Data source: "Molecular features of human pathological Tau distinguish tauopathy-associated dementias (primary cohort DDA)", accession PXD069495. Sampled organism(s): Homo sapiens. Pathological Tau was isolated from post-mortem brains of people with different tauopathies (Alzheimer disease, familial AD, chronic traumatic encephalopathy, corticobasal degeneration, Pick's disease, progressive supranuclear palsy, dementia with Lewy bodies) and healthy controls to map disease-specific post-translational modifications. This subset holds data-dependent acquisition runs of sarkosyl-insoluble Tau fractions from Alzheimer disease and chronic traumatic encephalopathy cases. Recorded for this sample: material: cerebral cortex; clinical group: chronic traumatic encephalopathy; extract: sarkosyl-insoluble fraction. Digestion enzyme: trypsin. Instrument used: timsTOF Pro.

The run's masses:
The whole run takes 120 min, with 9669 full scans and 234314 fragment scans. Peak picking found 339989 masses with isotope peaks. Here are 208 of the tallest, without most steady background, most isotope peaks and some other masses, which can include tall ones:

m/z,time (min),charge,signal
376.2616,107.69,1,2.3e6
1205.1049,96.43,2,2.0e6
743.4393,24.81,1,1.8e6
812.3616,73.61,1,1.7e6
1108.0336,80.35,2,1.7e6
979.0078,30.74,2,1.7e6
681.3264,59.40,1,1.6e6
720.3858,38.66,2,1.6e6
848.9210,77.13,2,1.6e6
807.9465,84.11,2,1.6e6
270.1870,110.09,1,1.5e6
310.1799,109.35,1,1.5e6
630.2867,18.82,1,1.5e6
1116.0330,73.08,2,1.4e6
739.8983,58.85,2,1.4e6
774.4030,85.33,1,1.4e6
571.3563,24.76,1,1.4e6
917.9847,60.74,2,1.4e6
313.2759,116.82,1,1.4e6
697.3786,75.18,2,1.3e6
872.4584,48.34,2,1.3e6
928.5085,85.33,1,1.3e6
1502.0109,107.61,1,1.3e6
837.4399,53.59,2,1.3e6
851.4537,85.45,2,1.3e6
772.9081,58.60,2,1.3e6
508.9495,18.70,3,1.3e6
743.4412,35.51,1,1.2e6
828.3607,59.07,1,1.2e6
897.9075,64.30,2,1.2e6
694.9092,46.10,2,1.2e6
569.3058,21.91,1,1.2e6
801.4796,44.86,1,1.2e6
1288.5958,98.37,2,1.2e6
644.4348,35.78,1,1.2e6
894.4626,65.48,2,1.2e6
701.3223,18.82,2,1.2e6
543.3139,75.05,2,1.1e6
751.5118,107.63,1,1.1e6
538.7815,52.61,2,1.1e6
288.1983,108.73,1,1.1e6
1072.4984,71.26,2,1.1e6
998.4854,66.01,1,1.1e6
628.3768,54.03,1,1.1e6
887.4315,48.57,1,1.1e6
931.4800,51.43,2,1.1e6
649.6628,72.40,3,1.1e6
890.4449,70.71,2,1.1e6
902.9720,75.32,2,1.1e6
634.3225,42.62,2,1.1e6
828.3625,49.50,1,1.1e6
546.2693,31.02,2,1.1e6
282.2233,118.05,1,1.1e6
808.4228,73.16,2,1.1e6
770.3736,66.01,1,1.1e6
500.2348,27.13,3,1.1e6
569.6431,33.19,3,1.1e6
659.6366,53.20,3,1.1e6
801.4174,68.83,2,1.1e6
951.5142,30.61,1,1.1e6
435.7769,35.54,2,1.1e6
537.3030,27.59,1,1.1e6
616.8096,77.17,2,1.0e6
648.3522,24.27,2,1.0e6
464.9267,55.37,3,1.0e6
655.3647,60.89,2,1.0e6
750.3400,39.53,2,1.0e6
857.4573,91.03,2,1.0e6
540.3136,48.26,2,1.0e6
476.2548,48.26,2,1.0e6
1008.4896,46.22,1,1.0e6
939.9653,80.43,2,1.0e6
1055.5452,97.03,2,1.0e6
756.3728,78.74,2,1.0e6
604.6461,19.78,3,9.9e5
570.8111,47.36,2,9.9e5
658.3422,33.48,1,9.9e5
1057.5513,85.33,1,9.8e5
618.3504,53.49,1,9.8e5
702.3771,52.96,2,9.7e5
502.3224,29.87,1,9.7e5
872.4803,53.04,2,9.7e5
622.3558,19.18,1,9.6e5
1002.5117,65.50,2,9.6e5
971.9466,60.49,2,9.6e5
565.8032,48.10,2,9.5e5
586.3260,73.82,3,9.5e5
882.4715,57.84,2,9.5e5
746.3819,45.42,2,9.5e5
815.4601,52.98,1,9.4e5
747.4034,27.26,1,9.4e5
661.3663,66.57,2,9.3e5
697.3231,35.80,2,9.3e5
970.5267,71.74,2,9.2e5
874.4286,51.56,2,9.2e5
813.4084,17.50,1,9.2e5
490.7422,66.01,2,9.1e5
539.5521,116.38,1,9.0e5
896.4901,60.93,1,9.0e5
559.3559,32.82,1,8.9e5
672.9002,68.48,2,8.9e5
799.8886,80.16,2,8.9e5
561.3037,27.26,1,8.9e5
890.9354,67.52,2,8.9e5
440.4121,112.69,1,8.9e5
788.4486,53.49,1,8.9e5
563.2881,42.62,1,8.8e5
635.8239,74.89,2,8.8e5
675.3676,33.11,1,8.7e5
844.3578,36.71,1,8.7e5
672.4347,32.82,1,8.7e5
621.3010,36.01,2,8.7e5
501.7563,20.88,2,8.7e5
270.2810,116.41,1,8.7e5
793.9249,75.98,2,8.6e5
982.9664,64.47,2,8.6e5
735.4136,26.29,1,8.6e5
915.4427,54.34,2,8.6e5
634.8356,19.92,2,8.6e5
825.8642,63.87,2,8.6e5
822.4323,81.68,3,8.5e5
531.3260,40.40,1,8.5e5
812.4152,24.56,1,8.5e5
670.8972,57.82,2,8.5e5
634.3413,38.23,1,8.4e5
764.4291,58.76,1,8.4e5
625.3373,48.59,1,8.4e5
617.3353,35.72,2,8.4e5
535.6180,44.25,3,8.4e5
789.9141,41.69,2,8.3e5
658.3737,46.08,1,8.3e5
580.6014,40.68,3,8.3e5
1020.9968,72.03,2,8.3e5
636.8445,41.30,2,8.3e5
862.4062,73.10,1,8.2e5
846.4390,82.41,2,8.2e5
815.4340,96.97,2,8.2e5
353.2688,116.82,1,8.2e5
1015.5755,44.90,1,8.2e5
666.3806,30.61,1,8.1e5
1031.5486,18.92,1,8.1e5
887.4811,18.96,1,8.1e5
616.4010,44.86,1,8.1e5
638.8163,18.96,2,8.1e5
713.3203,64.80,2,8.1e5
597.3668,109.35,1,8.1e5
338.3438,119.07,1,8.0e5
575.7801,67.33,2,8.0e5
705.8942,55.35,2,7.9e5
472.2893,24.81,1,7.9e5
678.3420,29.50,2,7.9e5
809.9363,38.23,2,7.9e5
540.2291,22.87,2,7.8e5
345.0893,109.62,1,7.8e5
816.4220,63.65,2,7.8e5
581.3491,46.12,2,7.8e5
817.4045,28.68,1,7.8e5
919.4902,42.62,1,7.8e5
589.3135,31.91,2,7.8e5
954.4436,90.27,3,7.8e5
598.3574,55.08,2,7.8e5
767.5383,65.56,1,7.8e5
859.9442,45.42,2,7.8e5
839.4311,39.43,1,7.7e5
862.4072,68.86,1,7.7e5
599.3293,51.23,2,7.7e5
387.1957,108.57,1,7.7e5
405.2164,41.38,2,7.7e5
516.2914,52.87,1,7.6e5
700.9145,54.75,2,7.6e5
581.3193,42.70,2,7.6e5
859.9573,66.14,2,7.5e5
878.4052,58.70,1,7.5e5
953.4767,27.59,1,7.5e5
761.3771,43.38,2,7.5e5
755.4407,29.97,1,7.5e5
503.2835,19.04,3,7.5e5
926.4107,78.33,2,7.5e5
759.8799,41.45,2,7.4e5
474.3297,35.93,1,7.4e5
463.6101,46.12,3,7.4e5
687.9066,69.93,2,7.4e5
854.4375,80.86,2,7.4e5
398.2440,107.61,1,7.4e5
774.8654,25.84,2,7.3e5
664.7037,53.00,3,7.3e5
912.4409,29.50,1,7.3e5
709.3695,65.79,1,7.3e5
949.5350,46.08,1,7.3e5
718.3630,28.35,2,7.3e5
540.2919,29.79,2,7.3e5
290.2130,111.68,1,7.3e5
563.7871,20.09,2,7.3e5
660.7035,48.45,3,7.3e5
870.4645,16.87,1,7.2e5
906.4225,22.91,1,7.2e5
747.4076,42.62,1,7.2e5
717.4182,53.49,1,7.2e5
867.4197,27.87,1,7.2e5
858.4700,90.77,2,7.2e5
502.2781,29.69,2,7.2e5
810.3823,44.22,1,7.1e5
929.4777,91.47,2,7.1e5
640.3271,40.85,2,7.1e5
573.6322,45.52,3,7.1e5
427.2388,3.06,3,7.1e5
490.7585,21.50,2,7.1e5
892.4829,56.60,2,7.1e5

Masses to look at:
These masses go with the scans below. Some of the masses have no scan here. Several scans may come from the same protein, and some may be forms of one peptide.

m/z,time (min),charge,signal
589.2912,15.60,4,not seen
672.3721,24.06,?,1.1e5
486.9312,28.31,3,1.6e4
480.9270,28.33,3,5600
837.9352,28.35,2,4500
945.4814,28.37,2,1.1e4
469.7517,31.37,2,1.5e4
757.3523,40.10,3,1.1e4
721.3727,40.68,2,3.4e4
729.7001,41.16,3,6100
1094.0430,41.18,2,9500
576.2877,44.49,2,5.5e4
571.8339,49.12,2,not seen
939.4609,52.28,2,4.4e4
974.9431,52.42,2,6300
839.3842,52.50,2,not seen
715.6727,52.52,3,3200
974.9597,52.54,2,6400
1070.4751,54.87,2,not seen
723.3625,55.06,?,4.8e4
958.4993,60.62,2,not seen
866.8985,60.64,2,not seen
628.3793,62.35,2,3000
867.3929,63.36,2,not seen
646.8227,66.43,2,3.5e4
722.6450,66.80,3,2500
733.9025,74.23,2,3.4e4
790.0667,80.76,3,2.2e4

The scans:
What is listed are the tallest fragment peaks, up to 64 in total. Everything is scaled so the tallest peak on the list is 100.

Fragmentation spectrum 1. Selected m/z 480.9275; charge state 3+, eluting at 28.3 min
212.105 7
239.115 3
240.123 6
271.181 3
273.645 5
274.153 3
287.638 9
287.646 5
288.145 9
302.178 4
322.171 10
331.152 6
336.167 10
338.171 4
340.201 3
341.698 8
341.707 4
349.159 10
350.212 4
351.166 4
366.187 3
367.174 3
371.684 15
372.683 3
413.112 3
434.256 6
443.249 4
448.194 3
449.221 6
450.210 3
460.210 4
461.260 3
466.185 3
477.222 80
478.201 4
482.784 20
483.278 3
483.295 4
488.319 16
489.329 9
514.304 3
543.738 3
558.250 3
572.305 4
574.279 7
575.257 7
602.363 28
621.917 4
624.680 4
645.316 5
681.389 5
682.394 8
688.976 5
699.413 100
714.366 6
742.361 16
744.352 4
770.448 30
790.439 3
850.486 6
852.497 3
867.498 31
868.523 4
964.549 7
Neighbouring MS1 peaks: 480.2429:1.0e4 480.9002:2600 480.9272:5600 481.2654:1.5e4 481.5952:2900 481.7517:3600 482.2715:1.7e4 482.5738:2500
Putative peptide: QT[Dehydrated]HQPPAPNSLIR
Probability: 85%
Not ruled out: none
Protein: Complement C1q subcomponent subunit C (C1QC, P02747)
Peak annotations:
  488.319 y4
  602.363 y5 +N
  699.413 y6 +P
  350.212 y6++
  770.448 y7 +A
  867.498 y8 +P
  434.256 y8++
  964.549 y9 +P
  482.784 y9++
  212.105 b2 +QT[Dehydrated]
  349.159 b3 +H
  477.222 b4 +Q
  239.115 b4++
  574.279 b5 +P
  287.638 b5++
  336.167 b6++ +P
  742.361 b7 +A
  371.684 b7++
  271.181 y2-NH3
  682.394 y6-NH3
  341.698 y6-NH3++
  850.486 y8-NH3
  331.152 b3-H2O
  714.366 a7

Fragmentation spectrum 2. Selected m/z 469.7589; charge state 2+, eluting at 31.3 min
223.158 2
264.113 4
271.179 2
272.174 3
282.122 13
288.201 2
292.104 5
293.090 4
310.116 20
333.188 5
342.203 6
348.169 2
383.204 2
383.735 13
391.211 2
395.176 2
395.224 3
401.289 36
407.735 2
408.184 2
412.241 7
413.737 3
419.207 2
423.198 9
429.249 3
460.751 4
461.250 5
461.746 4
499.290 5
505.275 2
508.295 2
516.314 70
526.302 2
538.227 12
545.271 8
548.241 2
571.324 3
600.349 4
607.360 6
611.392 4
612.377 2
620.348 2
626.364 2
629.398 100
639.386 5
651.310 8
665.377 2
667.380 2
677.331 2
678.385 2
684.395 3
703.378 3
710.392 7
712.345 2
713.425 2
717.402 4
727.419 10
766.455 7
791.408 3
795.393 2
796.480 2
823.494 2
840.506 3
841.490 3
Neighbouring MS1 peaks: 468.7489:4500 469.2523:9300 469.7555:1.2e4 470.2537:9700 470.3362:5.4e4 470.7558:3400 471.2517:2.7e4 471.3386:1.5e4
Putative peptide: N[Deamidated]GHIDIIR
Probability: 99%
Not ruled out: none
Protein: Caskin-1 (CASKIN1, Q8WXD9)
Peak annotations:
  288.201 y2 +IR
  401.289 y3 +I
  516.314 y4 +D
  629.398 y5 +I
  766.455 y6 +H
  383.735 y6++
  823.494 y7 +G
  412.241 y7++
  310.116 b3 +N[Deamidated]GH
  423.198 b4 +I
  538.227 b5 +D
  651.310 b6 +I
  271.179 y2-NH3
  499.290 y4-NH3
  611.392 y5-H2O
  612.377 y5-NH3
  292.104 b3-H2O
  293.090 b3-NH3
  282.122 a3
  460.751 p-H2O++
  461.250 p-NH3++
  342.203 internal IDI

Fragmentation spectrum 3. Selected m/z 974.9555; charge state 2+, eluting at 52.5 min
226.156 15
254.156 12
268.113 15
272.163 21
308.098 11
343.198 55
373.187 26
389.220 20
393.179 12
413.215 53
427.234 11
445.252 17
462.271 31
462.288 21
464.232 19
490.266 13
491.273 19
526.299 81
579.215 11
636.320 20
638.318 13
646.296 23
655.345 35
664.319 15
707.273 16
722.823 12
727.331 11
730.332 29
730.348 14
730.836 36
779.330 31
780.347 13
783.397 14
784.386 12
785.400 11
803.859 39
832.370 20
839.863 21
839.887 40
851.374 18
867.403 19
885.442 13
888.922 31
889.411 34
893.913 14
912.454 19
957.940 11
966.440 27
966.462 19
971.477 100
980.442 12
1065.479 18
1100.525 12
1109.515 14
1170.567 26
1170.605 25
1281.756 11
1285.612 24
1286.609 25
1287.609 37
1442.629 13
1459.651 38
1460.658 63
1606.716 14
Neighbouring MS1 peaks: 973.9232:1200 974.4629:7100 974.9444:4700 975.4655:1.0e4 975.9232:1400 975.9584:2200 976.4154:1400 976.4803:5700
Putative peptide: ATVAFC[Propionamide]DAQSTQEIHEK
Probability: 99%
Not ruled out: none
Protein: C-terminal-binding protein 1 (CTBP1, Q13363) (or a close relative)
Peak annotations:
  413.215 y3 +HEK
  526.299 y4 +I
  655.345 y5 +E
  783.397 y6 +Q
  971.477 y8 +ST
  1170.567 y10 +AQ
  1285.612 y11 +D
  1459.651 y12 +C[Propionamide]
  730.332 y12++
  1606.716 y13 +F
  803.859 y13++
  888.922 y15++ +VA
  272.163 b3 +ATV
  343.198 b4 +A
  490.266 b5 +F
  664.319 b6 +C[Propionamide]
  779.330 b7 +D
  1065.479 b10 +AQS
  638.318 y5-NH3
  867.403 y7-NH3
  1442.629 y12-NH3
  646.296 b6-H2O
  832.370 b8-H2O
  462.271 a5
  636.320 a6
  966.440 p-NH3++
  730.836 y12++ isotope
  1286.609 y11 isotope
  1287.609 y11 2nd isotope
  1460.658 y12 isotope

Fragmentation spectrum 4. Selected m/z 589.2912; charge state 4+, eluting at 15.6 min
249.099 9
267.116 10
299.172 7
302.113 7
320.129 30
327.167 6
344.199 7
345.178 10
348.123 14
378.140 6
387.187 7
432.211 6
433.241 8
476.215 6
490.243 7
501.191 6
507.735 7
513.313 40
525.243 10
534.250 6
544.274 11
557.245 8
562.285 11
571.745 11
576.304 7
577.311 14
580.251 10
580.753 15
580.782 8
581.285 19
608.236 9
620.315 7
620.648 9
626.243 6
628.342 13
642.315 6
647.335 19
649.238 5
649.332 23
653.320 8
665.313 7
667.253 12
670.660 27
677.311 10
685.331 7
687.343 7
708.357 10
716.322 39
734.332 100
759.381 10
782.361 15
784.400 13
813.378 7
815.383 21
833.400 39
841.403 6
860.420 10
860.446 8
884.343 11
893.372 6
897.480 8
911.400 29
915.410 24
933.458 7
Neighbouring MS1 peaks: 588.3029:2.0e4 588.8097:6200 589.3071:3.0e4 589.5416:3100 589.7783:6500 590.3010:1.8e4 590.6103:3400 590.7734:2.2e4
Putative peptide: SGSISGM[Oxidation]AGGR[Methyl]GSGGHALHAGSEGVK
Probability: 30%
Not ruled out: none
Protein: Caskin-1 (CASKIN1, Q8WXD9), if the peptide is right
Peak annotations:
  576.304 y6
  647.335 y7 +A
  784.400 y8 +H
  897.480 y9 +L
  933.458 y20++
  670.660 y22+++ +SG
  708.357 y23+++ +I
  345.178 b4
  432.211 b5 +S
  327.167 b4-H2O

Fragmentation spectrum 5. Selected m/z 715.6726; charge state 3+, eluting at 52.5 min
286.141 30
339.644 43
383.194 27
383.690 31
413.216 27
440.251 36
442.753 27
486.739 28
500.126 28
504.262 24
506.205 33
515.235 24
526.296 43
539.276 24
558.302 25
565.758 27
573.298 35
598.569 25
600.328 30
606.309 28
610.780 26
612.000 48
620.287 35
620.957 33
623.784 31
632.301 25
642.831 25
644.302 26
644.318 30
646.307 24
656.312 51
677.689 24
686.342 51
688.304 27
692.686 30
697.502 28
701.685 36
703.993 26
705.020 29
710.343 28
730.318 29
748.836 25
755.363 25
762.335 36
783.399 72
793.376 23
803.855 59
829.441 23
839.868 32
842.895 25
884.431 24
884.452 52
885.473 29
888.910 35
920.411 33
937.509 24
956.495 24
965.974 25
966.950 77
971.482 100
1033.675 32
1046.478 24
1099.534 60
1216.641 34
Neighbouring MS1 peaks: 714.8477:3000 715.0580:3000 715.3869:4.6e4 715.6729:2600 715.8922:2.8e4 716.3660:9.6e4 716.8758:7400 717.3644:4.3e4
Relative to scan 3, this peptide measures about 196.10 Da heavier. Recurring here: scan 3's y3, y4, y6, y8, y12++, y13++ and y15++.
Putative peptide: DVAT[Dehydrated]VAFC[Propionamide]DAQSTQEIHEK
Probability: 80%
Not ruled out: D[Dehydrated]VATVAFC[Propionamide]DAQSTQEIHEK [10%]
Protein: C-terminal-binding protein 1 (CTBP1, Q13363)
Peak annotations under the best match:
  413.216 y3 +HEK
  526.296 y4 +I
  783.399 y6 +QE
  884.452 y7 +T
  971.482 y8 +S
  1099.534 y9 +Q
  730.318 y12++ +C[Propionamide]DA
  803.855 y13++ +F
  888.910 y15++ +VA
  644.302 y17+++ +AT[Dehydrated]
  286.141 b3 +DVA
  539.276 b6 +T[Dehydrated]VA
  686.342 b7 +F
  1046.478 b10 +C[Propionamide]DA
  383.194 y6-H2O++
  383.690 y6-NH3++

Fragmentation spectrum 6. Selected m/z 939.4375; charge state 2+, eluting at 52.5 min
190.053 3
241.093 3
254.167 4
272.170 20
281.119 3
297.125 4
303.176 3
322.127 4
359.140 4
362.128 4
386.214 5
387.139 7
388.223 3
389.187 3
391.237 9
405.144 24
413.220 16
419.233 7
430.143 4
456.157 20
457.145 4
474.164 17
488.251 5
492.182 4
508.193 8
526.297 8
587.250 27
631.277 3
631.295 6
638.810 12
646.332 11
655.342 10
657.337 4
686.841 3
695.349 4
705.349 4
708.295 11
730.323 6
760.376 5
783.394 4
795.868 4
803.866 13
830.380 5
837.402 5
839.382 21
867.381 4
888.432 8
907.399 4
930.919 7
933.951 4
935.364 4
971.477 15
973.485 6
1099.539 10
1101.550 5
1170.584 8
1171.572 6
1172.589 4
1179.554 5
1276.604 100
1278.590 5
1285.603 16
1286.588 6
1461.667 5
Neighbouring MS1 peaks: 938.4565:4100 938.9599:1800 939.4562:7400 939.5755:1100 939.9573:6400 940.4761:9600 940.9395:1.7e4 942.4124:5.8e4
Compared with scan 3, this peptide measures about 71.04 Da lighter. The peaks in common include scan 3's y4, y5, y6, y8, y10, y11, y12++ and y13++. Shifted by that mass: scan 3's b5 to 419.233 (b4 here), b7 to 708.295 (b6 here).
Putative peptide: TVAFC[Propionamide]DAQSTQEIHEK
Probability: 99%
Not ruled out: none
Protein: C-terminal-binding protein 1 (CTBP1, Q13363) (or a close relative)
Peak annotations:
  413.220 y3 +HEK
  526.297 y4 +I
  655.342 y5 +E
  783.394 y6 +Q
  971.477 y8 +ST
  1099.539 y9 +Q
  1170.584 y10 +A
  1285.603 y11 +D
  730.323 y12++ +C[Propionamide]
  803.866 y13++ +F
  839.382 y14++ +A
  419.233 b4
  708.295 b6 +C[Propionamide]D
  907.399 b8 +AQ
  830.380 y14-H2O++
  391.237 a4
  930.919 p-NH3++

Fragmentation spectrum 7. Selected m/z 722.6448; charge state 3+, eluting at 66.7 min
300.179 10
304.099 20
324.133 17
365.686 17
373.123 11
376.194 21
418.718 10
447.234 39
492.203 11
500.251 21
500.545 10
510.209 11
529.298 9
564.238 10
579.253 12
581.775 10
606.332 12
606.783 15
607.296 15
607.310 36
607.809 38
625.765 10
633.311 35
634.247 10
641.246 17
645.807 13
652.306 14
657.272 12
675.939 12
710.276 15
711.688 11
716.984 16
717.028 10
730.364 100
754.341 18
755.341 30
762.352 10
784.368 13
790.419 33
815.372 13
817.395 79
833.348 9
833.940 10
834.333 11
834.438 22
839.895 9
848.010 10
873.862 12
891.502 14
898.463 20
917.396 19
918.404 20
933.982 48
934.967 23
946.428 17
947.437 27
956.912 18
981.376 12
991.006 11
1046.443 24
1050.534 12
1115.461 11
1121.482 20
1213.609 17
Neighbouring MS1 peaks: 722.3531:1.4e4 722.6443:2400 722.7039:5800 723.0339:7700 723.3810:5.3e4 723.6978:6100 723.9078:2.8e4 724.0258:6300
Putative peptide: ADHWMLYEC[Propionamide]ESPWAGGSR
Probability: 99%
Not ruled out: none
Protein: Acyl-coenzyme A thioesterase 8 (ACOT8, O14734)
Peak annotations:
  376.194 y4
  447.234 y5 +A
  633.311 y6 +W
  730.364 y7 +P
  365.686 y7++
  817.395 y8 +S
  946.428 y9 +E
  324.133 b3 +ADH
  510.209 b4 +W
  641.246 b5 +M
  754.341 b6 +L
  917.396 b7 +Y
  1046.443 b8 +E
  492.203 b4-H2O
  918.404 b7 isotope

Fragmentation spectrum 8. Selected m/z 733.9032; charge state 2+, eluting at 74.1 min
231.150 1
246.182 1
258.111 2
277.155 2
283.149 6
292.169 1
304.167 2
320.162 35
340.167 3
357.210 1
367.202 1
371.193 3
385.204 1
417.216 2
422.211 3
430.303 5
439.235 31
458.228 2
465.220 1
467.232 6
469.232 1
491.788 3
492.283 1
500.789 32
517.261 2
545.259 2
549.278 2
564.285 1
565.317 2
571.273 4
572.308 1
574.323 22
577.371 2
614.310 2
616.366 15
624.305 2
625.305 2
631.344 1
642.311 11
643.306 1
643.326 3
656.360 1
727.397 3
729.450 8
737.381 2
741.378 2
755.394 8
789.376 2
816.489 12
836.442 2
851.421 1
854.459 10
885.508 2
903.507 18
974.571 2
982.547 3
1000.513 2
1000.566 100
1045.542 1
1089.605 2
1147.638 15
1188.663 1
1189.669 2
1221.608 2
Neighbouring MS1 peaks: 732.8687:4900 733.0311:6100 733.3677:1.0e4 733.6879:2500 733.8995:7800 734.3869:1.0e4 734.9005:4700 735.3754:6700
Putative peptide: VGYFPSSLGEAIVK
Probability: 99%
Not ruled out: none
Protein: Caskin-1 (CASKIN1, Q8WXD9)
Peak annotations:
  246.182 y2 +VK
  430.303 y4 +AI
  616.366 y6 +GE
  729.450 y7 +L
  816.489 y8 +S
  903.507 y9 +S
  1000.566 y10 +P
  500.789 y10++
  1147.638 y11 +F
  574.323 y11++
  320.162 b3 +VGY
  467.232 b4 +F
  564.285 b5 +P
  851.421 b8 +SSL
  1221.608 b12
  885.508 y9-H2O
  982.547 y10-H2O
  491.788 y10-H2O++
  492.283 y10-NH3++
  565.317 y11-H2O++
  292.169 a3
  439.235 a4
  258.111 internal GEA
  371.193 internal LGEA
  571.273 internal PSSLGE

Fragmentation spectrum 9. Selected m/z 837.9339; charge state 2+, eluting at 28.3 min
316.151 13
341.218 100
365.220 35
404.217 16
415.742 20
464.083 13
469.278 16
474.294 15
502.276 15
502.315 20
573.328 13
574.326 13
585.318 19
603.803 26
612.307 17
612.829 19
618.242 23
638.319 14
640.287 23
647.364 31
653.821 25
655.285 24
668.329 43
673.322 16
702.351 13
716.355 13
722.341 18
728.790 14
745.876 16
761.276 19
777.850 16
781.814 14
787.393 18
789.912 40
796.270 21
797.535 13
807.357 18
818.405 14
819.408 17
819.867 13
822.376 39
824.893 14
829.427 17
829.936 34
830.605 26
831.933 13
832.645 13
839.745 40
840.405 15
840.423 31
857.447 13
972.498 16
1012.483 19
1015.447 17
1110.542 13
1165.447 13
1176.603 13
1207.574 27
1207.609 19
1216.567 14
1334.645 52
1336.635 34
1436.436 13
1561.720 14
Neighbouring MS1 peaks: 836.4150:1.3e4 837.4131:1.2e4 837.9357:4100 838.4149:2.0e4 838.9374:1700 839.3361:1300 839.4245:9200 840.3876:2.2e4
Putative peptide: PPVAHAGQVYGEQPPK
Probability: 45%
Not ruled out: none
Protein: Caskin-1 (CASKIN1, Q8WXD9), if the peptide is right
Peak annotations:
  341.218 y3 +PPK
  469.278 y4 +Q
  818.405 y7 +YGE
  365.220 b4
  502.276 b5 +H
  603.803 b12++
  1334.645 b13 +Q
  716.355 b14++ +P
  638.319 y6-NH3
  829.427 p-NH3++
  829.936 p-NH3++ isotope

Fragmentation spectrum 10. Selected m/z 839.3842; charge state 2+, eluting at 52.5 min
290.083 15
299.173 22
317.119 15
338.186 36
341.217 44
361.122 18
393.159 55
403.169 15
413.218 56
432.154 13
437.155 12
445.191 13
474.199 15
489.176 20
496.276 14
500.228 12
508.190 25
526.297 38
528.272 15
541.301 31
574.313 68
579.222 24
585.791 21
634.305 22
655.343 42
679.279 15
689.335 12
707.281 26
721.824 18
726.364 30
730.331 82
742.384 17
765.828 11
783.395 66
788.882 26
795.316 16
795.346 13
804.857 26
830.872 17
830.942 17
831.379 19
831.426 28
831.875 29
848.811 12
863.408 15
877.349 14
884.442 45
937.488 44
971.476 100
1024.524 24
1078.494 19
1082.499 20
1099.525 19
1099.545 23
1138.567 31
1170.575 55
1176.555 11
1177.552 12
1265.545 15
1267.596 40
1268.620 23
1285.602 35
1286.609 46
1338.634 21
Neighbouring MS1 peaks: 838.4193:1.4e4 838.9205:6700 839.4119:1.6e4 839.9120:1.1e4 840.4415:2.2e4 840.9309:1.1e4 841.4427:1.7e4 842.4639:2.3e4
Relative to scan 6, this peptide measures about 200.11 Da lighter. Recurring here: that scan's y4, y5, y6, y8, y9, y10, y11 and y12++. Shifted by that mass: scan 6's b6 to 508.190 (b4 here), b8 to 707.281 (b6 here).
Putative peptide: AFC[Propionamide]DAQSTQEIHEK
Probability: 99%
Not ruled out: none
Protein: C-terminal-binding protein 1 (CTBP1, Q13363) (or a close relative)
Peak annotations:
  413.218 y3 +HEK
  526.297 y4 +I
  655.343 y5 +E
  783.395 y6 +Q
  884.442 y7 +T
  971.476 y8 +S
  1099.545 y9 +Q
  1170.575 y10 +A
  585.791 y10++
  1285.602 y11 +D
  730.331 y12++ +C[Propionamide]
  393.159 b3 +AFC[Propionamide]
  508.190 b4 +D
  579.222 b5 +A
  707.281 b6 +Q
  1265.545 b11
  1082.499 y9-NH3
  1267.596 y11-H2O
  634.305 y11-H2O++
  721.824 y12-NH3++
  795.346 y13-NH3++
  877.349 b8-H2O
  830.872 p-NH3++
  489.176 internal C[Propionamide]DAQ
  831.379 p-NH3++ isotope
  831.875 p-NH3++ 2nd isotope
  1286.609 y11 isotope

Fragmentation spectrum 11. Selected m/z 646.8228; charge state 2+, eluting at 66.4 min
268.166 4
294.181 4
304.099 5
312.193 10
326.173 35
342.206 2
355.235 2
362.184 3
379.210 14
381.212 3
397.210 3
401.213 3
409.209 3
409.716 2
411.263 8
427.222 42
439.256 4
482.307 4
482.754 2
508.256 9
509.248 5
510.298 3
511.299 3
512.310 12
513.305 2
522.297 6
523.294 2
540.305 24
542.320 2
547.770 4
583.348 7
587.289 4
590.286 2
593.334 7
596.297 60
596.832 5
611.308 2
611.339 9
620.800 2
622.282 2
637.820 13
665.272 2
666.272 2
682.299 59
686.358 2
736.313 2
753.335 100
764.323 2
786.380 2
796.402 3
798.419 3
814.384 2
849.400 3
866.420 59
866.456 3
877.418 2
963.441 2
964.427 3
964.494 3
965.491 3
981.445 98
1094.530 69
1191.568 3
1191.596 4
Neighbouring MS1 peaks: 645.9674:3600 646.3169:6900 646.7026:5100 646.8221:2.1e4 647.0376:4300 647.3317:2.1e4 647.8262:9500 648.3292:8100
Putative peptide: TPLDLAC[Propionamide]EFGR
Probability: 99%
Not ruled out: none
Protein: Caskin-1 (CASKIN1, Q8WXD9) (or a close relative)
Peak annotations:
  379.210 y3 +FGR
  508.256 y4 +E
  682.299 y5 +C[Propionamide]
  753.335 y6 +A
  866.420 y7 +L
  981.445 y8 +D
  1094.530 y9 +L
  547.770 y9++
  1191.596 y10 +P
  596.297 y10++
  312.193 b3 +TPL
  427.222 b4 +D
  540.305 b5 +L
  611.339 b6 +A
  362.184 y3-NH3
  665.272 y5-NH3
  736.313 y6-NH3
  849.400 y7-NH3
  963.441 y8-H2O
  964.427 y8-NH3
  587.289 y10-H2O++
  294.181 b3-H2O
  409.209 b4-H2O
  522.297 b5-H2O
  593.334 b6-H2O
  512.310 a5
  583.348 a6
  637.820 p-H2O++
  304.099 internal C[Propionamide]E
  326.173 internal PLD
  342.206 internal LDL
  439.256 internal PLDL

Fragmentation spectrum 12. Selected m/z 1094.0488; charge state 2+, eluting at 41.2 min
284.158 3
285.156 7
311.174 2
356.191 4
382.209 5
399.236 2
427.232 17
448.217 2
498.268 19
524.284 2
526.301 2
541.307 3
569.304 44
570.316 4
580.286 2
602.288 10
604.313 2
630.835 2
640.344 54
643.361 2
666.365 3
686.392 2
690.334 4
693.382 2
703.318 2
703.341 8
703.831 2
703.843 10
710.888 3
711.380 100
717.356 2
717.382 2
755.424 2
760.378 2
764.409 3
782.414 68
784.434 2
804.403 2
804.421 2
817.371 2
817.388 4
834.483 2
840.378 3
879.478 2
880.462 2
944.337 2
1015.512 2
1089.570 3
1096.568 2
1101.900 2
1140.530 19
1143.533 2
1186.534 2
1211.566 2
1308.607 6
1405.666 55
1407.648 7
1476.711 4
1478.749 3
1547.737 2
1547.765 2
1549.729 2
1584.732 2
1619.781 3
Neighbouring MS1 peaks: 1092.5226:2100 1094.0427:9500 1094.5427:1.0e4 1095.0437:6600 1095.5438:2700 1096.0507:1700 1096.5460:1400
Putative peptide: AAAAAAAAAAAPPAPPEGASPGDSAR
Probability: 99%
Not ruled out: none
Protein: Caskin-1 (CASKIN1, Q8WXD9)
Peak annotations:
  448.217 y4
  602.288 y6 +PG
  817.388 y9 +GAS
  1140.530 y12 +PPE
  1211.566 y13 +A
  1308.607 y14 +P
  1405.666 y15 +P
  703.341 y15++
  1476.711 y16 +A
  1547.737 y17 +A
  285.156 b4
  356.191 b5 +A
  427.232 b6 +A
  498.268 b7 +A
  569.304 b8 +A
  640.344 b9 +A
  711.380 b10 +A
  782.414 b11 +A
  879.478 b12 +P
  693.382 b10-H2O
  764.409 b11-H2O
  399.236 a6
  541.307 a8
  311.174 internal AAAP
  703.843 y15++ isotope

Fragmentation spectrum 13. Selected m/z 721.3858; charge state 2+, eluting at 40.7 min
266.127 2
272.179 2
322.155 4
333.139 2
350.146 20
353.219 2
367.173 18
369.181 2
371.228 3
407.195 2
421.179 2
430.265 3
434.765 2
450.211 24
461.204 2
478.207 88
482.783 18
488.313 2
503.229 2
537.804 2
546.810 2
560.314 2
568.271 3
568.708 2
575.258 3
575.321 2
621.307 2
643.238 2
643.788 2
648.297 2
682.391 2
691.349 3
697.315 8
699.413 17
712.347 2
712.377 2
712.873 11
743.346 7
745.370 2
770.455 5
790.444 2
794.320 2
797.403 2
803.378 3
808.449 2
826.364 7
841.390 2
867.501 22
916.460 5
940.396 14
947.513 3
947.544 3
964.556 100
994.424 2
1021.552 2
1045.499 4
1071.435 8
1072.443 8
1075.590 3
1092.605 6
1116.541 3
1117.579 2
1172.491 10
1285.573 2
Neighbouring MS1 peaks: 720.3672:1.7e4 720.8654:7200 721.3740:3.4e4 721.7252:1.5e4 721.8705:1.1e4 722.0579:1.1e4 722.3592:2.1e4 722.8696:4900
Compared with scan 1, the neutral mass is about 1.00 Da heavier. Shared peaks include scan 1's y4, y6, y7, y8, y9 and y9++. Moved by the same mass: that scan's b3 to 350.146, b4 to 478.207, b7 to 743.346.
Putative peptide: [Gln->pyro-Glu]-QTHQPPAPNSLIR
Probability: 99%
Not ruled out: none
Protein: Complement C1q subcomponent subunit C (C1QC, P02747)
Peak annotations:
  488.313 y4
  699.413 y6 +PN
  770.455 y7 +A
  867.501 y8 +P
  964.556 y9 +P
  482.783 y9++
  1092.605 y10 +Q
  546.810 y10++
  350.146 b3 +[Gln->pyro-Glu]-QTH
  478.207 b4 +Q
  575.258 b5 +P
  743.346 b7 +PA
  682.391 y6-NH3
  947.544 y9-NH3
  1075.590 y10-NH3
  537.804 y10-H2O++
  322.155 a3
  450.211 a4
  712.377 p-H2O++
  712.873 p-NH3++
  367.173 internal THQ

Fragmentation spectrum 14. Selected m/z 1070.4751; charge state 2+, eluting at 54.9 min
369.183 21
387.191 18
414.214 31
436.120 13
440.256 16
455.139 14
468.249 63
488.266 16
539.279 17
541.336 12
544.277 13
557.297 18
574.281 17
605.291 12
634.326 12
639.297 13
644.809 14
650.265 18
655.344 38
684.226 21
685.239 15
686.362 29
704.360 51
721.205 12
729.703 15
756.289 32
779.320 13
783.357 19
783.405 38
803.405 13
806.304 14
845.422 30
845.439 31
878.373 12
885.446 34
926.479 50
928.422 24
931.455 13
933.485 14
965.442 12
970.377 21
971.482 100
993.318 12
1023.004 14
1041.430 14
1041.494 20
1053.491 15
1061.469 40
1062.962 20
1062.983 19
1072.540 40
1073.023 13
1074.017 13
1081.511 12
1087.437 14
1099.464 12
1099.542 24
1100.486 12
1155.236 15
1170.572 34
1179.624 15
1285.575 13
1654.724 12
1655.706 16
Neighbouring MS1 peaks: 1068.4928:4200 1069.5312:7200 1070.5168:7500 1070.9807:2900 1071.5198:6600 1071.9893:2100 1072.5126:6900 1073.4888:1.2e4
Against scan 3, the neutral mass is about 191.04 Da heavier. Recurring here: that scan's y5, y6, y8 and y10. Shifted by that mass: that scan's b7 to 970.377 (b9 here).
Putative peptide: DVATVAFC[Trioxidation]DAQSTQEIHEK
Probability: 85%
Not ruled out: none
Protein: C-terminal-binding protein 1 (CTBP1, Q13363)
Peak annotations:
  655.344 y5
  783.405 y6 +Q
  971.482 y8 +ST
  1099.542 y9 +Q
  1170.572 y10 +A
  1654.724 y14
  387.191 b4
  557.297 b6 +VA
  704.360 b7 +F
  970.377 b9 +C[Trioxidation]D
  1041.430 b10 +A
  1081.511 y9-H2O
  369.183 b4-H2O
  468.249 b5-H2O
  539.279 b6-H2O
  686.362 b7-H2O
  1061.469 p-H2O++

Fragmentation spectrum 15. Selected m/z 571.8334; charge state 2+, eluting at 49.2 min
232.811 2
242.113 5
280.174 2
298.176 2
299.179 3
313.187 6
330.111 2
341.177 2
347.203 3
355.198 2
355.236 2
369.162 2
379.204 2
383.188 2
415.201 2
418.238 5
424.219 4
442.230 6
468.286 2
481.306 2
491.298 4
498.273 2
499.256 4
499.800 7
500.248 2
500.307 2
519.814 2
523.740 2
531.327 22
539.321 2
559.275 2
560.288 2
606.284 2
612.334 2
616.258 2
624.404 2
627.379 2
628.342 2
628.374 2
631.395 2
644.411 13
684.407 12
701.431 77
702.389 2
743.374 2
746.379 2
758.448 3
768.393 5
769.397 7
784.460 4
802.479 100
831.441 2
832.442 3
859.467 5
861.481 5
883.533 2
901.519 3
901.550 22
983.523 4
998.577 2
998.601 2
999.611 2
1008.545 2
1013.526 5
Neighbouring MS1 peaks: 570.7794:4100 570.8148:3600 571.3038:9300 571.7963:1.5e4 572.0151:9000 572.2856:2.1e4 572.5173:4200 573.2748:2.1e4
Putative peptide: SGPVTGLLATAR
Probability: 99%
Not ruled out: none
Protein: Caskin-1 (CASKIN1, Q8WXD9)
Peak annotations:
  347.203 y3 +TAR
  418.238 y4 +A
  531.327 y5 +L
  644.411 y6 +L
  701.431 y7 +G
  802.479 y8 +T
  901.550 y9 +V
  998.601 y10 +P
  499.800 y10++
  242.113 b3 +SGP
  341.177 b4 +V
  442.230 b5 +T
  499.256 b6 +G
  612.334 b7 +L
  627.379 y6-NH3
  684.407 y7-NH3
  784.460 y8-H2O
  883.533 y9-H2O
  491.298 y10-NH3++
  424.219 b5-H2O
  313.187 a4
  298.176 internal PVT
  355.198 internal GPVT
  355.236 internal GLLA
  999.611 y10 isotope

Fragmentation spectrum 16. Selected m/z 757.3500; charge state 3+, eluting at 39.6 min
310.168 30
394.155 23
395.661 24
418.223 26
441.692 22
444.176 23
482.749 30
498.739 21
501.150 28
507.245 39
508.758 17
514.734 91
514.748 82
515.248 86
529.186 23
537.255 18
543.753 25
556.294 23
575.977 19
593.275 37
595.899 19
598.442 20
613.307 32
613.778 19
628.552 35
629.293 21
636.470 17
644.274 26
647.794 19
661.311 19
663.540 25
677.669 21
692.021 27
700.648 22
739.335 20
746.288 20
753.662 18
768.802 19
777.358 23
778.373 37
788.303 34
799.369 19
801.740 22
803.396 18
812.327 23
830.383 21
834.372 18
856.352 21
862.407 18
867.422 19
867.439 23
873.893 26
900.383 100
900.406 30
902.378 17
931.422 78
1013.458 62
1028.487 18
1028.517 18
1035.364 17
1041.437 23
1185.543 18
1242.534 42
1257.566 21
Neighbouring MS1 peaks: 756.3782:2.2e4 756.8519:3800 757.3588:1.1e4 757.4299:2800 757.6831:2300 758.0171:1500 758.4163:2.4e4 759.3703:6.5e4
Putative peptide: HMSSSQELLGDGPPGPSSPM[Oxidation]SR
Probability: 90%
Not ruled out: none
Protein: Caskin-1 (CASKIN1, Q8WXD9)
Peak annotations:
  593.275 y5
  777.358 y7 +PS
  834.372 y8 +G
  931.422 y9 +P
  1028.487 y10 +P
  514.748 y10++
  1257.566 y13 +GDG
  394.155 b7++
  900.383 b8 +L
  1013.458 b9 +L
  507.245 b9++
  1185.543 b11 +GD
  1242.534 b12 +G
  867.439 y9-CH4SO
  482.749 y10-CH4SO++
  862.407 y17-NH3++
  441.692 b8-H2O++
  830.383 b17-H2O++
  873.893 b18-H2O++
  515.248 y10++ isotope

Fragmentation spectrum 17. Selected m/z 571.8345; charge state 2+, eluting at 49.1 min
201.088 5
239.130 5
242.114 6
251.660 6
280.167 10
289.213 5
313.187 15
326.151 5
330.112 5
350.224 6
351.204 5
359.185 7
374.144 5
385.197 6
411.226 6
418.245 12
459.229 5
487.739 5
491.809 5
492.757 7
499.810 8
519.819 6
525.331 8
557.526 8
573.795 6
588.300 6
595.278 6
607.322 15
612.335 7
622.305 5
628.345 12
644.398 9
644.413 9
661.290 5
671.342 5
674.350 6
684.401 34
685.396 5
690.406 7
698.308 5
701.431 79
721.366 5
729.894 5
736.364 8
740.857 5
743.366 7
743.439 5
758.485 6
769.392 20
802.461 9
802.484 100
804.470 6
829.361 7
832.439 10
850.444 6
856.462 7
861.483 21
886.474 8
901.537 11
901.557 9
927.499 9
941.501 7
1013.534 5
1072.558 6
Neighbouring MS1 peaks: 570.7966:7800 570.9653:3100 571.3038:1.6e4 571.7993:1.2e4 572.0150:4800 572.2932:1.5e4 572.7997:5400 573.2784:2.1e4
Same precursor as scan 15 and at about the same time. The peaks in common include that scan's b3, b7, y4, y6, y7, y8, y9 and y10++.
Putative peptide: SGPVTGLLATAR
Probability: 99%
Not ruled out: none
Protein: Caskin-1 (CASKIN1, Q8WXD9)
Peak annotations:
  418.245 y4
  644.413 y6 +LL
  701.431 y7 +G
  802.484 y8 +T
  901.537 y9 +V
  499.810 y10++ +P
  242.114 b3 +SGP
  612.335 b7
  684.401 y7-NH3

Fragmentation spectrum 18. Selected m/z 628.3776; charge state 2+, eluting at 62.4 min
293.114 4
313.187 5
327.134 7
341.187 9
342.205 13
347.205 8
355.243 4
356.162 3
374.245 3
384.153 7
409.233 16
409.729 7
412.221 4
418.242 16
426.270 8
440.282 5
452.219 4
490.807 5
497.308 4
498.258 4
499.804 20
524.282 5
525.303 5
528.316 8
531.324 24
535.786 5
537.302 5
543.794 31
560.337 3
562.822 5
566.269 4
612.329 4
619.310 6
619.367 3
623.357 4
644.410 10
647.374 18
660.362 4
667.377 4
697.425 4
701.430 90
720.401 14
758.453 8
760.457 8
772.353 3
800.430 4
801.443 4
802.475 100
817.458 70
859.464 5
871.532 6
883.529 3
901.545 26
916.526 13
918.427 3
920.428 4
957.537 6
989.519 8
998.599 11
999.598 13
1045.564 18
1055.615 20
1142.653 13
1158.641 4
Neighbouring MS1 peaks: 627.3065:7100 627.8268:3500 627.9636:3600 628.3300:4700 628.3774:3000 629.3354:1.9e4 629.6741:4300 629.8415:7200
Compared with scan 17, the neutral mass is about 113.09 Da heavier. Shared peaks include scan 17's y4, y6, y7, y8, y9 and y10++.
Putative peptide: LSGPVTGLLATAR
Probability: 99%
Not ruled out: none
Protein: Caskin-1 (CASKIN1, Q8WXD9)
Peak annotations:
  347.205 y3 +TAR
  418.242 y4 +A
  531.324 y5 +L
  644.410 y6 +L
  701.430 y7 +G
  802.475 y8 +T
  901.545 y9 +V
  998.599 y10 +P
  499.804 y10++
  1055.615 y11 +G
  528.316 y11++
  1142.653 y12 +S
  612.329 b7
  883.529 y9-H2O
  562.822 y12-H2O++
  537.302 b6-H2O
  619.367 p-H2O++
  999.598 y10 isotope

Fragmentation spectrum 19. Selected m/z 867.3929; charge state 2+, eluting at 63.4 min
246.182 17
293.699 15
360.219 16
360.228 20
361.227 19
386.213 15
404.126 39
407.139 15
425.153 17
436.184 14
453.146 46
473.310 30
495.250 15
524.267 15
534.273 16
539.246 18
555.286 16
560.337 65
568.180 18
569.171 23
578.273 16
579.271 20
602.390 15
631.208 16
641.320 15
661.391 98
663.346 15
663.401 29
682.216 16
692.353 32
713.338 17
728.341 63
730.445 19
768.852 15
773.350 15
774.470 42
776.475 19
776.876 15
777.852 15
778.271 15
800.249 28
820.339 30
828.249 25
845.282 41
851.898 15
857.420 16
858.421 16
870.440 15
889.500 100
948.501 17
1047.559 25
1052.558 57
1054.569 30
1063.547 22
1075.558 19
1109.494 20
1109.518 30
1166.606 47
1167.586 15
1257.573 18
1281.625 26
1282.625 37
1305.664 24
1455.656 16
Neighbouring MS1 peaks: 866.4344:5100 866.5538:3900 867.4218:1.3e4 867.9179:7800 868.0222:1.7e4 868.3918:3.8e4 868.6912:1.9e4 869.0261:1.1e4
Putative peptide: DYC[Propionamide]N[Deamidated]NYDLTSLNVK
Probability: 90%
Not ruled out: DYC[Propionamide]NN[Deamidated]YDLTSLNVK [5%]
Protein: Caskin-1 (CASKIN1, Q8WXD9)
Peak annotations under the best match:
  246.182 y2 +VK
  360.228 y3 +N
  473.310 y4 +L
  560.337 y5 +S
  661.391 y6 +T
  774.470 y7 +L
  889.500 y8 +D
  1052.558 y9 +Y
  1166.606 y10 +N
  1281.625 y11 +N[Deamidated]
  641.320 y11++
  1455.656 y12 +C[Propionamide]
  728.341 y12++
  453.146 b3 +DYC[Propionamide]
  568.180 b4 +N[Deamidated]
  682.216 b5 +N
  845.282 b6 +Y
  828.249 b6-NH3
  425.153 a3
  404.126 internal C[Propionamide]N[Deamidated]N
  1282.625 y11 isotope

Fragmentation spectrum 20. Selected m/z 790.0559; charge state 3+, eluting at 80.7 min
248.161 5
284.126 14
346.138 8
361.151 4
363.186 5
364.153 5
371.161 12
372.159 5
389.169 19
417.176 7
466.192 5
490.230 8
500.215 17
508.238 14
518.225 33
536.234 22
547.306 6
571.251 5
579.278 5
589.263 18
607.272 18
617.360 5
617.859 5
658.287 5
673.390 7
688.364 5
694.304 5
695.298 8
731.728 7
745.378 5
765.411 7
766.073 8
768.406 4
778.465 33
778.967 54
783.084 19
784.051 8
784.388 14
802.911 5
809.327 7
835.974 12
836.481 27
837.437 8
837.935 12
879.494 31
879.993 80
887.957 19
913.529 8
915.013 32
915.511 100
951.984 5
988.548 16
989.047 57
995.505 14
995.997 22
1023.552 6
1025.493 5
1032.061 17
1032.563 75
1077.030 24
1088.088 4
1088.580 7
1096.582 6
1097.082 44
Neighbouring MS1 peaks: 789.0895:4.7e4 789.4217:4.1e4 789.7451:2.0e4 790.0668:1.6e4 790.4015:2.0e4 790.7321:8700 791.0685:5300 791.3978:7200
Putative peptide: NTYSQTALDIVHQFTTSQASR
Probability: 90%
Not ruled out: none
Protein: Caskin-1 (CASKIN1, Q8WXD9)
Peak annotations:
  1025.493 y9
  745.378 y13++
  837.437 y15++ +AL
  887.957 y16++ +T
  951.984 y17++ +Q
  995.505 y18++ +S
  1077.030 y19++ +Y
  466.192 b4
  695.298 b6 +QT
  361.151 b3-H2O
  784.051 p-H2O+++
  784.388 p-NH3+++
  837.935 y15++ isotope

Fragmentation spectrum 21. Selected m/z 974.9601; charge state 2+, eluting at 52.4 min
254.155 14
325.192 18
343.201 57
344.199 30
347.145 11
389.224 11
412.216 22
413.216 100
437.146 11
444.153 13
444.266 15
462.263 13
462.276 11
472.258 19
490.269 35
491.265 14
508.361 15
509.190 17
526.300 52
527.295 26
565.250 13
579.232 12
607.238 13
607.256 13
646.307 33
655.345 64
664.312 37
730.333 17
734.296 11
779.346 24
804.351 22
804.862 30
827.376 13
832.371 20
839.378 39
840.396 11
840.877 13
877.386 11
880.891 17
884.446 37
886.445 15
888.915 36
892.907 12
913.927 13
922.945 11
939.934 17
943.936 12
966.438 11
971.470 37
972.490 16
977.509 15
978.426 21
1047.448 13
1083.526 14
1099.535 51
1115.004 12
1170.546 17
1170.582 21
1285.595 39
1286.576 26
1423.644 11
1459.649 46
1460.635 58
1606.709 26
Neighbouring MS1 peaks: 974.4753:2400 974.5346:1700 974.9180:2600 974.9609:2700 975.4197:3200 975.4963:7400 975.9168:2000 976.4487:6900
Same precursor as scan 3 and at about the same time. The peaks in common include that scan's y5, y8, y10, y11, y12, y12++, y13 and y15++.
Putative peptide: ATVAFC[Propionamide]DAQSTQEIHEK
Probability: 99%
Not ruled out: none
Protein: C-terminal-binding protein 1 (CTBP1, Q13363) (or a close relative)
Peak annotations:
  413.216 y3 +HEK
  526.300 y4 +I
  655.345 y5 +E
  884.446 y7 +TQ
  971.470 y8 +S
  1099.535 y9 +Q
  1170.582 y10 +A
  1285.595 y11 +D
  1459.649 y12 +C[Propionamide]
  730.333 y12++
  1606.709 y13 +F
  839.378 y14++ +A
  888.915 y15++ +V
  343.201 b4
  490.269 b5 +F
  664.312 b6 +C[Propionamide]
  779.346 b7 +D
  978.426 b9 +AQ
  1423.644 b13
  254.155 b3-H2O
  325.192 b4-H2O
  472.258 b5-H2O
  646.307 b6-H2O
  832.371 b8-H2O
  1047.448 b10-H2O
  892.907 b16-H2O++
  966.438 p-NH3++
  437.146 internal FC[Propionamide]D

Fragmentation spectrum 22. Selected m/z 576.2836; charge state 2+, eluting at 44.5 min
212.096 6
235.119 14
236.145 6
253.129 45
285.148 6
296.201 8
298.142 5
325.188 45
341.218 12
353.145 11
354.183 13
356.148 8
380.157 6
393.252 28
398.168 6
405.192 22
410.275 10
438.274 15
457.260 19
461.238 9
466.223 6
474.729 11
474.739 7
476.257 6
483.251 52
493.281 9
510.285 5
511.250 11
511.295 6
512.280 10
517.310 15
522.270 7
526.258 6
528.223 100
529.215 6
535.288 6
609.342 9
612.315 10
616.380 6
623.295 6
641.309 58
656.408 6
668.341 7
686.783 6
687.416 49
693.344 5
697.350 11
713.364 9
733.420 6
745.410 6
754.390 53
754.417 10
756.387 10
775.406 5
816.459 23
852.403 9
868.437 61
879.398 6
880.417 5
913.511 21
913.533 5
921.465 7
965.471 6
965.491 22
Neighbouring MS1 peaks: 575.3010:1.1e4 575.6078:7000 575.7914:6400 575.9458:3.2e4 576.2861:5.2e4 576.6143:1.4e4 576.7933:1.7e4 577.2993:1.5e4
Putative peptide: DAPNLIC[Propionamide]TPH
Probability: 99%
Not ruled out: none
Protein: C-terminal-binding protein 1 (CTBP1, Q13363) (or a close relative)
Peak annotations:
  253.129 y2 +PH
  354.183 y3 +T
  528.223 y4 +C[Propionamide]
  641.309 y5 +I
  754.390 y6 +L
  868.437 y7 +N
  965.491 y8 +P
  483.251 y8++
  398.168 b4
  511.250 b5 +L
  235.119 y2-H2O
  623.295 y5-H2O
  474.739 y8-NH3++
  380.157 b4-H2O
  325.188 internal PNL
  341.218 internal NLI
  438.274 internal PNLI
  612.315 internal PNLIC[Propionamide]
  713.364 internal PNLIC[Propionamide]T

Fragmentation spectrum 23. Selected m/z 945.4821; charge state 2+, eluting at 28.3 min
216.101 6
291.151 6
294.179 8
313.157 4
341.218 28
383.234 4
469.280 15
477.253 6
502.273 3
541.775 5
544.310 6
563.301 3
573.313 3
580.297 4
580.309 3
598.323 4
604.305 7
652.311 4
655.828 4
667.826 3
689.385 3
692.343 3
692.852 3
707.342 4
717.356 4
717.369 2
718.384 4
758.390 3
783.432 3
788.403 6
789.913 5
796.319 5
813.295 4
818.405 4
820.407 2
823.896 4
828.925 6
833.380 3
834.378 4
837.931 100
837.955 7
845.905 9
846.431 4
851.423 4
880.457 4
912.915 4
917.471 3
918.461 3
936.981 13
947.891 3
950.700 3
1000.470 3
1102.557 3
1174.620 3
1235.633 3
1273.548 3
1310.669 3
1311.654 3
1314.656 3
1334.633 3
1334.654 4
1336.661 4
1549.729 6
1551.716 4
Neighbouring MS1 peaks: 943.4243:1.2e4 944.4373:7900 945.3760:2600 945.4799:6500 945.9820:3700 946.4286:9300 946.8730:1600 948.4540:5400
Putative peptide: SQPPVAHAGQVYGEQPPK
Probability: 99%
Not ruled out: none
Protein: Caskin-1 (CASKIN1, Q8WXD9)
Peak annotations:
  341.218 y3 +PPK
  469.280 y4 +Q
  598.323 y5 +E
  818.405 y7 +YG
  917.471 y8 +V
  1102.557 y10 +GQ
  1310.669 y12 +HA
  655.828 y12++
  837.931 y16++
  216.101 b2 +SQ
  313.157 b3 +P
  580.309 b6 +PVA
  717.369 b7 +H
  788.403 b8 +A
  1235.633 b12
  1549.729 b15 +GEQ
  823.896 b16++ +P
  828.925 y16-H2O++
  936.981 p-NH3++
  294.179 internal PPV
  573.313 internal PPVAHA

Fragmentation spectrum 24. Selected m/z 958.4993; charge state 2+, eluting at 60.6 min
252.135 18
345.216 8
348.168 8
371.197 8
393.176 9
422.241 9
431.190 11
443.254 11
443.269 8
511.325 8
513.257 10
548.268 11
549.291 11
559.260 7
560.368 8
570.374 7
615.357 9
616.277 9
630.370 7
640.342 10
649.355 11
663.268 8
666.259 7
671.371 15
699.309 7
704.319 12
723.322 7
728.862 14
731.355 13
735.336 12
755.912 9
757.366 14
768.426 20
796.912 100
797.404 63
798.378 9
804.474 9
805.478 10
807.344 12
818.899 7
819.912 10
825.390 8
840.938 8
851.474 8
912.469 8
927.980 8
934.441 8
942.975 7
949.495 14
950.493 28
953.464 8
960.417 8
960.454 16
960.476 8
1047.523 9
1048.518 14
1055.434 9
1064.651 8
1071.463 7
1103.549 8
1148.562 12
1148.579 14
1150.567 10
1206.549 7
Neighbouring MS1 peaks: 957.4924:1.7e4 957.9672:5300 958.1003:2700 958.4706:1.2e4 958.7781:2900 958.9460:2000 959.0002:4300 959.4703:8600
Putative peptide: [Gln->pyro-Glu]-QVLPPGTSHFTPPQTPTK
Probability: 90%
Not ruled out: none
Protein: Caskin-1 (CASKIN1, Q8WXD9)
Peak annotations:
  345.216 y3 +PTK
  671.371 y6 +PQT
  768.426 y7 +P
  796.912 y15++
  1047.523 b10
  1148.579 b11 +T
  851.474 y8-H2O
  949.495 p-H2O++
  252.135 internal PPG

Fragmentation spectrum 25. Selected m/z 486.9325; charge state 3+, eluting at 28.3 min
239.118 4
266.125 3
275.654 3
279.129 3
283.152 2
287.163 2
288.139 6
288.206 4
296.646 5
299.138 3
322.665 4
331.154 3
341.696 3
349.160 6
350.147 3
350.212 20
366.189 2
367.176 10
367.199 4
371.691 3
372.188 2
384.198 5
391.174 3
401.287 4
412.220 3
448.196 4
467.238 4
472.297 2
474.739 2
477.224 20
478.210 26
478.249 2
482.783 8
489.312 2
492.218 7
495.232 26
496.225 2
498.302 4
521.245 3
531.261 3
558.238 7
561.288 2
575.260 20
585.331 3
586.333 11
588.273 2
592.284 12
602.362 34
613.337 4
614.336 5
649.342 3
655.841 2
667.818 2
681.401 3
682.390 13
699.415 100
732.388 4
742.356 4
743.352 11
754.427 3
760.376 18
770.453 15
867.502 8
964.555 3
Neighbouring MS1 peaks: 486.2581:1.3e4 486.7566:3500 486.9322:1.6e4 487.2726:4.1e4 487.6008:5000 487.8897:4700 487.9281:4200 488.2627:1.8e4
Against scan 13, this peptide measures about 17.02 Da heavier. The peaks in common include scan 13's y6, y7, y8, y9 and y9++. Shifted by that mass: scan 13's b4 to 495.232, b5 to 592.284, b7 to 760.376.
Putative peptide: QTHQPPAPNSLIR
Probability: 99%
Not ruled out: none
Protein: Complement C1q subcomponent subunit C (C1QC, P02747)
Peak annotations:
  288.206 y2 +IR
  401.287 y3 +L
  602.362 y5 +NS
  699.415 y6 +P
  350.212 y6++
  770.453 y7 +A
  867.502 y8 +P
  964.555 y9 +P
  482.783 y9++
  367.176 b3 +QTH
  495.232 b4 +Q
  592.284 b5 +P
  296.646 b5++
  760.376 b7 +PA
  585.331 y5-NH3
  681.401 y6-H2O
  682.390 y6-NH3
  341.696 y6-NH3++
  349.160 b3-H2O
  350.147 b3-NH3
  477.224 b4-H2O
  478.210 b4-NH3
  575.260 b5-NH3
  743.352 b7-NH3
  521.245 b10-NH3++
  467.238 a4
  266.125 internal HQ
  412.220 internal PNSL

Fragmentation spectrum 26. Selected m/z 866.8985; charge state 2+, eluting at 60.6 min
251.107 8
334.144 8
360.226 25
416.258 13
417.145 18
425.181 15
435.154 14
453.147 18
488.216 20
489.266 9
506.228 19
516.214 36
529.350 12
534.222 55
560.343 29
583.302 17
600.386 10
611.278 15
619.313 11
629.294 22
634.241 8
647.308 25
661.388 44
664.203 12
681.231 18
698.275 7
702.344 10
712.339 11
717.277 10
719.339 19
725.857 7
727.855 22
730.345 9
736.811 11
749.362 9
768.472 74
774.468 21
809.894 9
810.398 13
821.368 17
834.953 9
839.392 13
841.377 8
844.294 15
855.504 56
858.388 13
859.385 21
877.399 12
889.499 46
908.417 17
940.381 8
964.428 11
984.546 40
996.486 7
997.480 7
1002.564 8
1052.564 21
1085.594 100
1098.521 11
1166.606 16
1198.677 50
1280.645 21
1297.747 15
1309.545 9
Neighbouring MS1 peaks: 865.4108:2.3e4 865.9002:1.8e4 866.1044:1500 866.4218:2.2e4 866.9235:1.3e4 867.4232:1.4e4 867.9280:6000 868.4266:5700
Against scan 19, the neutral mass is about 0.99 Da lighter. Shared peaks include scan 19's b3, y3, y5, y6, y7, y8, y9 and y10. Moved by the same mass, divided by the ion's charge: scan 19's b5 to 681.231, b6 to 844.294, y11 to 1280.645, y12++ to 727.855.
Putative peptide: DYC[Propionamide]NNYDLTSLNVK
Probability: 99%
Not ruled out: none
Protein: Caskin-1 (CASKIN1, Q8WXD9)
Peak annotations:
  360.226 y3 +NVK
  560.343 y5 +SL
  661.388 y6 +T
  774.468 y7 +L
  889.499 y8 +D
  1052.564 y9 +Y
  1166.606 y10 +N
  1280.645 y11 +N
  727.855 y12++ +C[Propionamide]
  453.147 b3 +DYC[Propionamide]
  681.231 b5 +NN
  844.294 b6 +Y
  719.339 y12-NH3++
  664.203 b5-NH3
  251.107 a2
  858.388 p-NH3++
  506.228 internal NYDL
Looks chimeric with: EASM[Oxidation]VITESPAALQLR/2 at m/z 866.46, with b4 435.154, y4 529.350, b5 534.222, y5 600.386, b6 647.308, y7 768.472, y8 855.504, b8 877.399, b9 964.428, y9 984.546, y10 1085.594, y11 1198.677, y12 1297.747

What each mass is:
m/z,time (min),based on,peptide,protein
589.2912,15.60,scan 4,SGSISGM[Oxidation]AGGR[Methyl]GSGGHALHAGSEGVK (only a guess),"CASKIN1, if the peptide is right"
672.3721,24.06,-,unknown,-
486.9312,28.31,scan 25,QTHQPPAPNSLIR,C1QC
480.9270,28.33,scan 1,QT[Dehydrated]HQPPAPNSLIR,C1QC
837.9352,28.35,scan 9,PPVAHAGQVYGEQPPK (only a guess),"CASKIN1, if the peptide is right"
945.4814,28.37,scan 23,SQPPVAHAGQVYGEQPPK,CASKIN1
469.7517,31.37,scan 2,N[Deamidated]GHIDIIR,CASKIN1
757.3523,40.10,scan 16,HMSSSQELLGDGPPGPSSPM[Oxidation]SR,CASKIN1
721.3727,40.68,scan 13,[Gln->pyro-Glu]-QTHQPPAPNSLIR,C1QC
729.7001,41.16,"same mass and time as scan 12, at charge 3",AAAAAAAAAAAPPAPPEGASPGDSAR,CASKIN1
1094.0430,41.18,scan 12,AAAAAAAAAAAPPAPPEGASPGDSAR,CASKIN1
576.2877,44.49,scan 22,DAPNLIC[Propionamide]TPH,CTBP1 (or a close relative)
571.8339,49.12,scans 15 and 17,SGPVTGLLATAR,CASKIN1
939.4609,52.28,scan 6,TVAFC[Propionamide]DAQSTQEIHEK,CTBP1 (or a close relative)
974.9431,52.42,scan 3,ATVAFC[Propionamide]DAQSTQEIHEK,CTBP1 (or a close relative)
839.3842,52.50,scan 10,AFC[Propionamide]DAQSTQEIHEK,CTBP1 (or a close relative)
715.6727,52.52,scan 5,DVAT[Dehydrated]VAFC[Propionamide]DAQSTQEIHEK (site uncertain),CTBP1
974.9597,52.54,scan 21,ATVAFC[Propionamide]DAQSTQEIHEK,CTBP1 (or a close relative)
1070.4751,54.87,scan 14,DVATVAFC[Trioxidation]DAQSTQEIHEK,CTBP1
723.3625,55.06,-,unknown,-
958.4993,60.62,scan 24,[Gln->pyro-Glu]-QVLPPGTSHFTPPQTPTK,CASKIN1
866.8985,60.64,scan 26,DYC[Propionamide]NNYDLTSLNVK,CASKIN1
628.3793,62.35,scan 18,LSGPVTGLLATAR,CASKIN1
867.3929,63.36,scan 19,DYC[Propionamide]N[Deamidated]NYDLTSLNVK (site uncertain),CASKIN1
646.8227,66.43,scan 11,TPLDLAC[Propionamide]EFGR,CASKIN1 (or a close relative)
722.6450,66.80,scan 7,ADHWMLYEC[Propionamide]ESPWAGGSR,ACOT8
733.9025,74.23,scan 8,VGYFPSSLGEAIVK,CASKIN1
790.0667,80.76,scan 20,NTYSQTALDIVHQFTTSQASR,CASKIN1

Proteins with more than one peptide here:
- Scans 2, 8, 11, 12, 15, 16, 17, 18, 19, 20, 23, 24 and 26: 11 peptides of Caskin-1 (CASKIN1, Q8WXD9). These scans cover residues 150-160, 199-206, 251-271, 291-304, 334-347, 446-463, 702-723, 765-782, 1066-1078 and 1345-1370 of its 1431 residues. 1 of the peptides could also come from a close relative. Scans 4 and 9 may belong here too.
- Scans 3, 5, 6, 10, 14, 21 and 22: 5 peptides of C-terminal-binding protein 1 (CTBP1, Q13363). These scans cover residues 47-65 and 306-315 of its 440 residues. 4 of the peptides could also come from a close relative.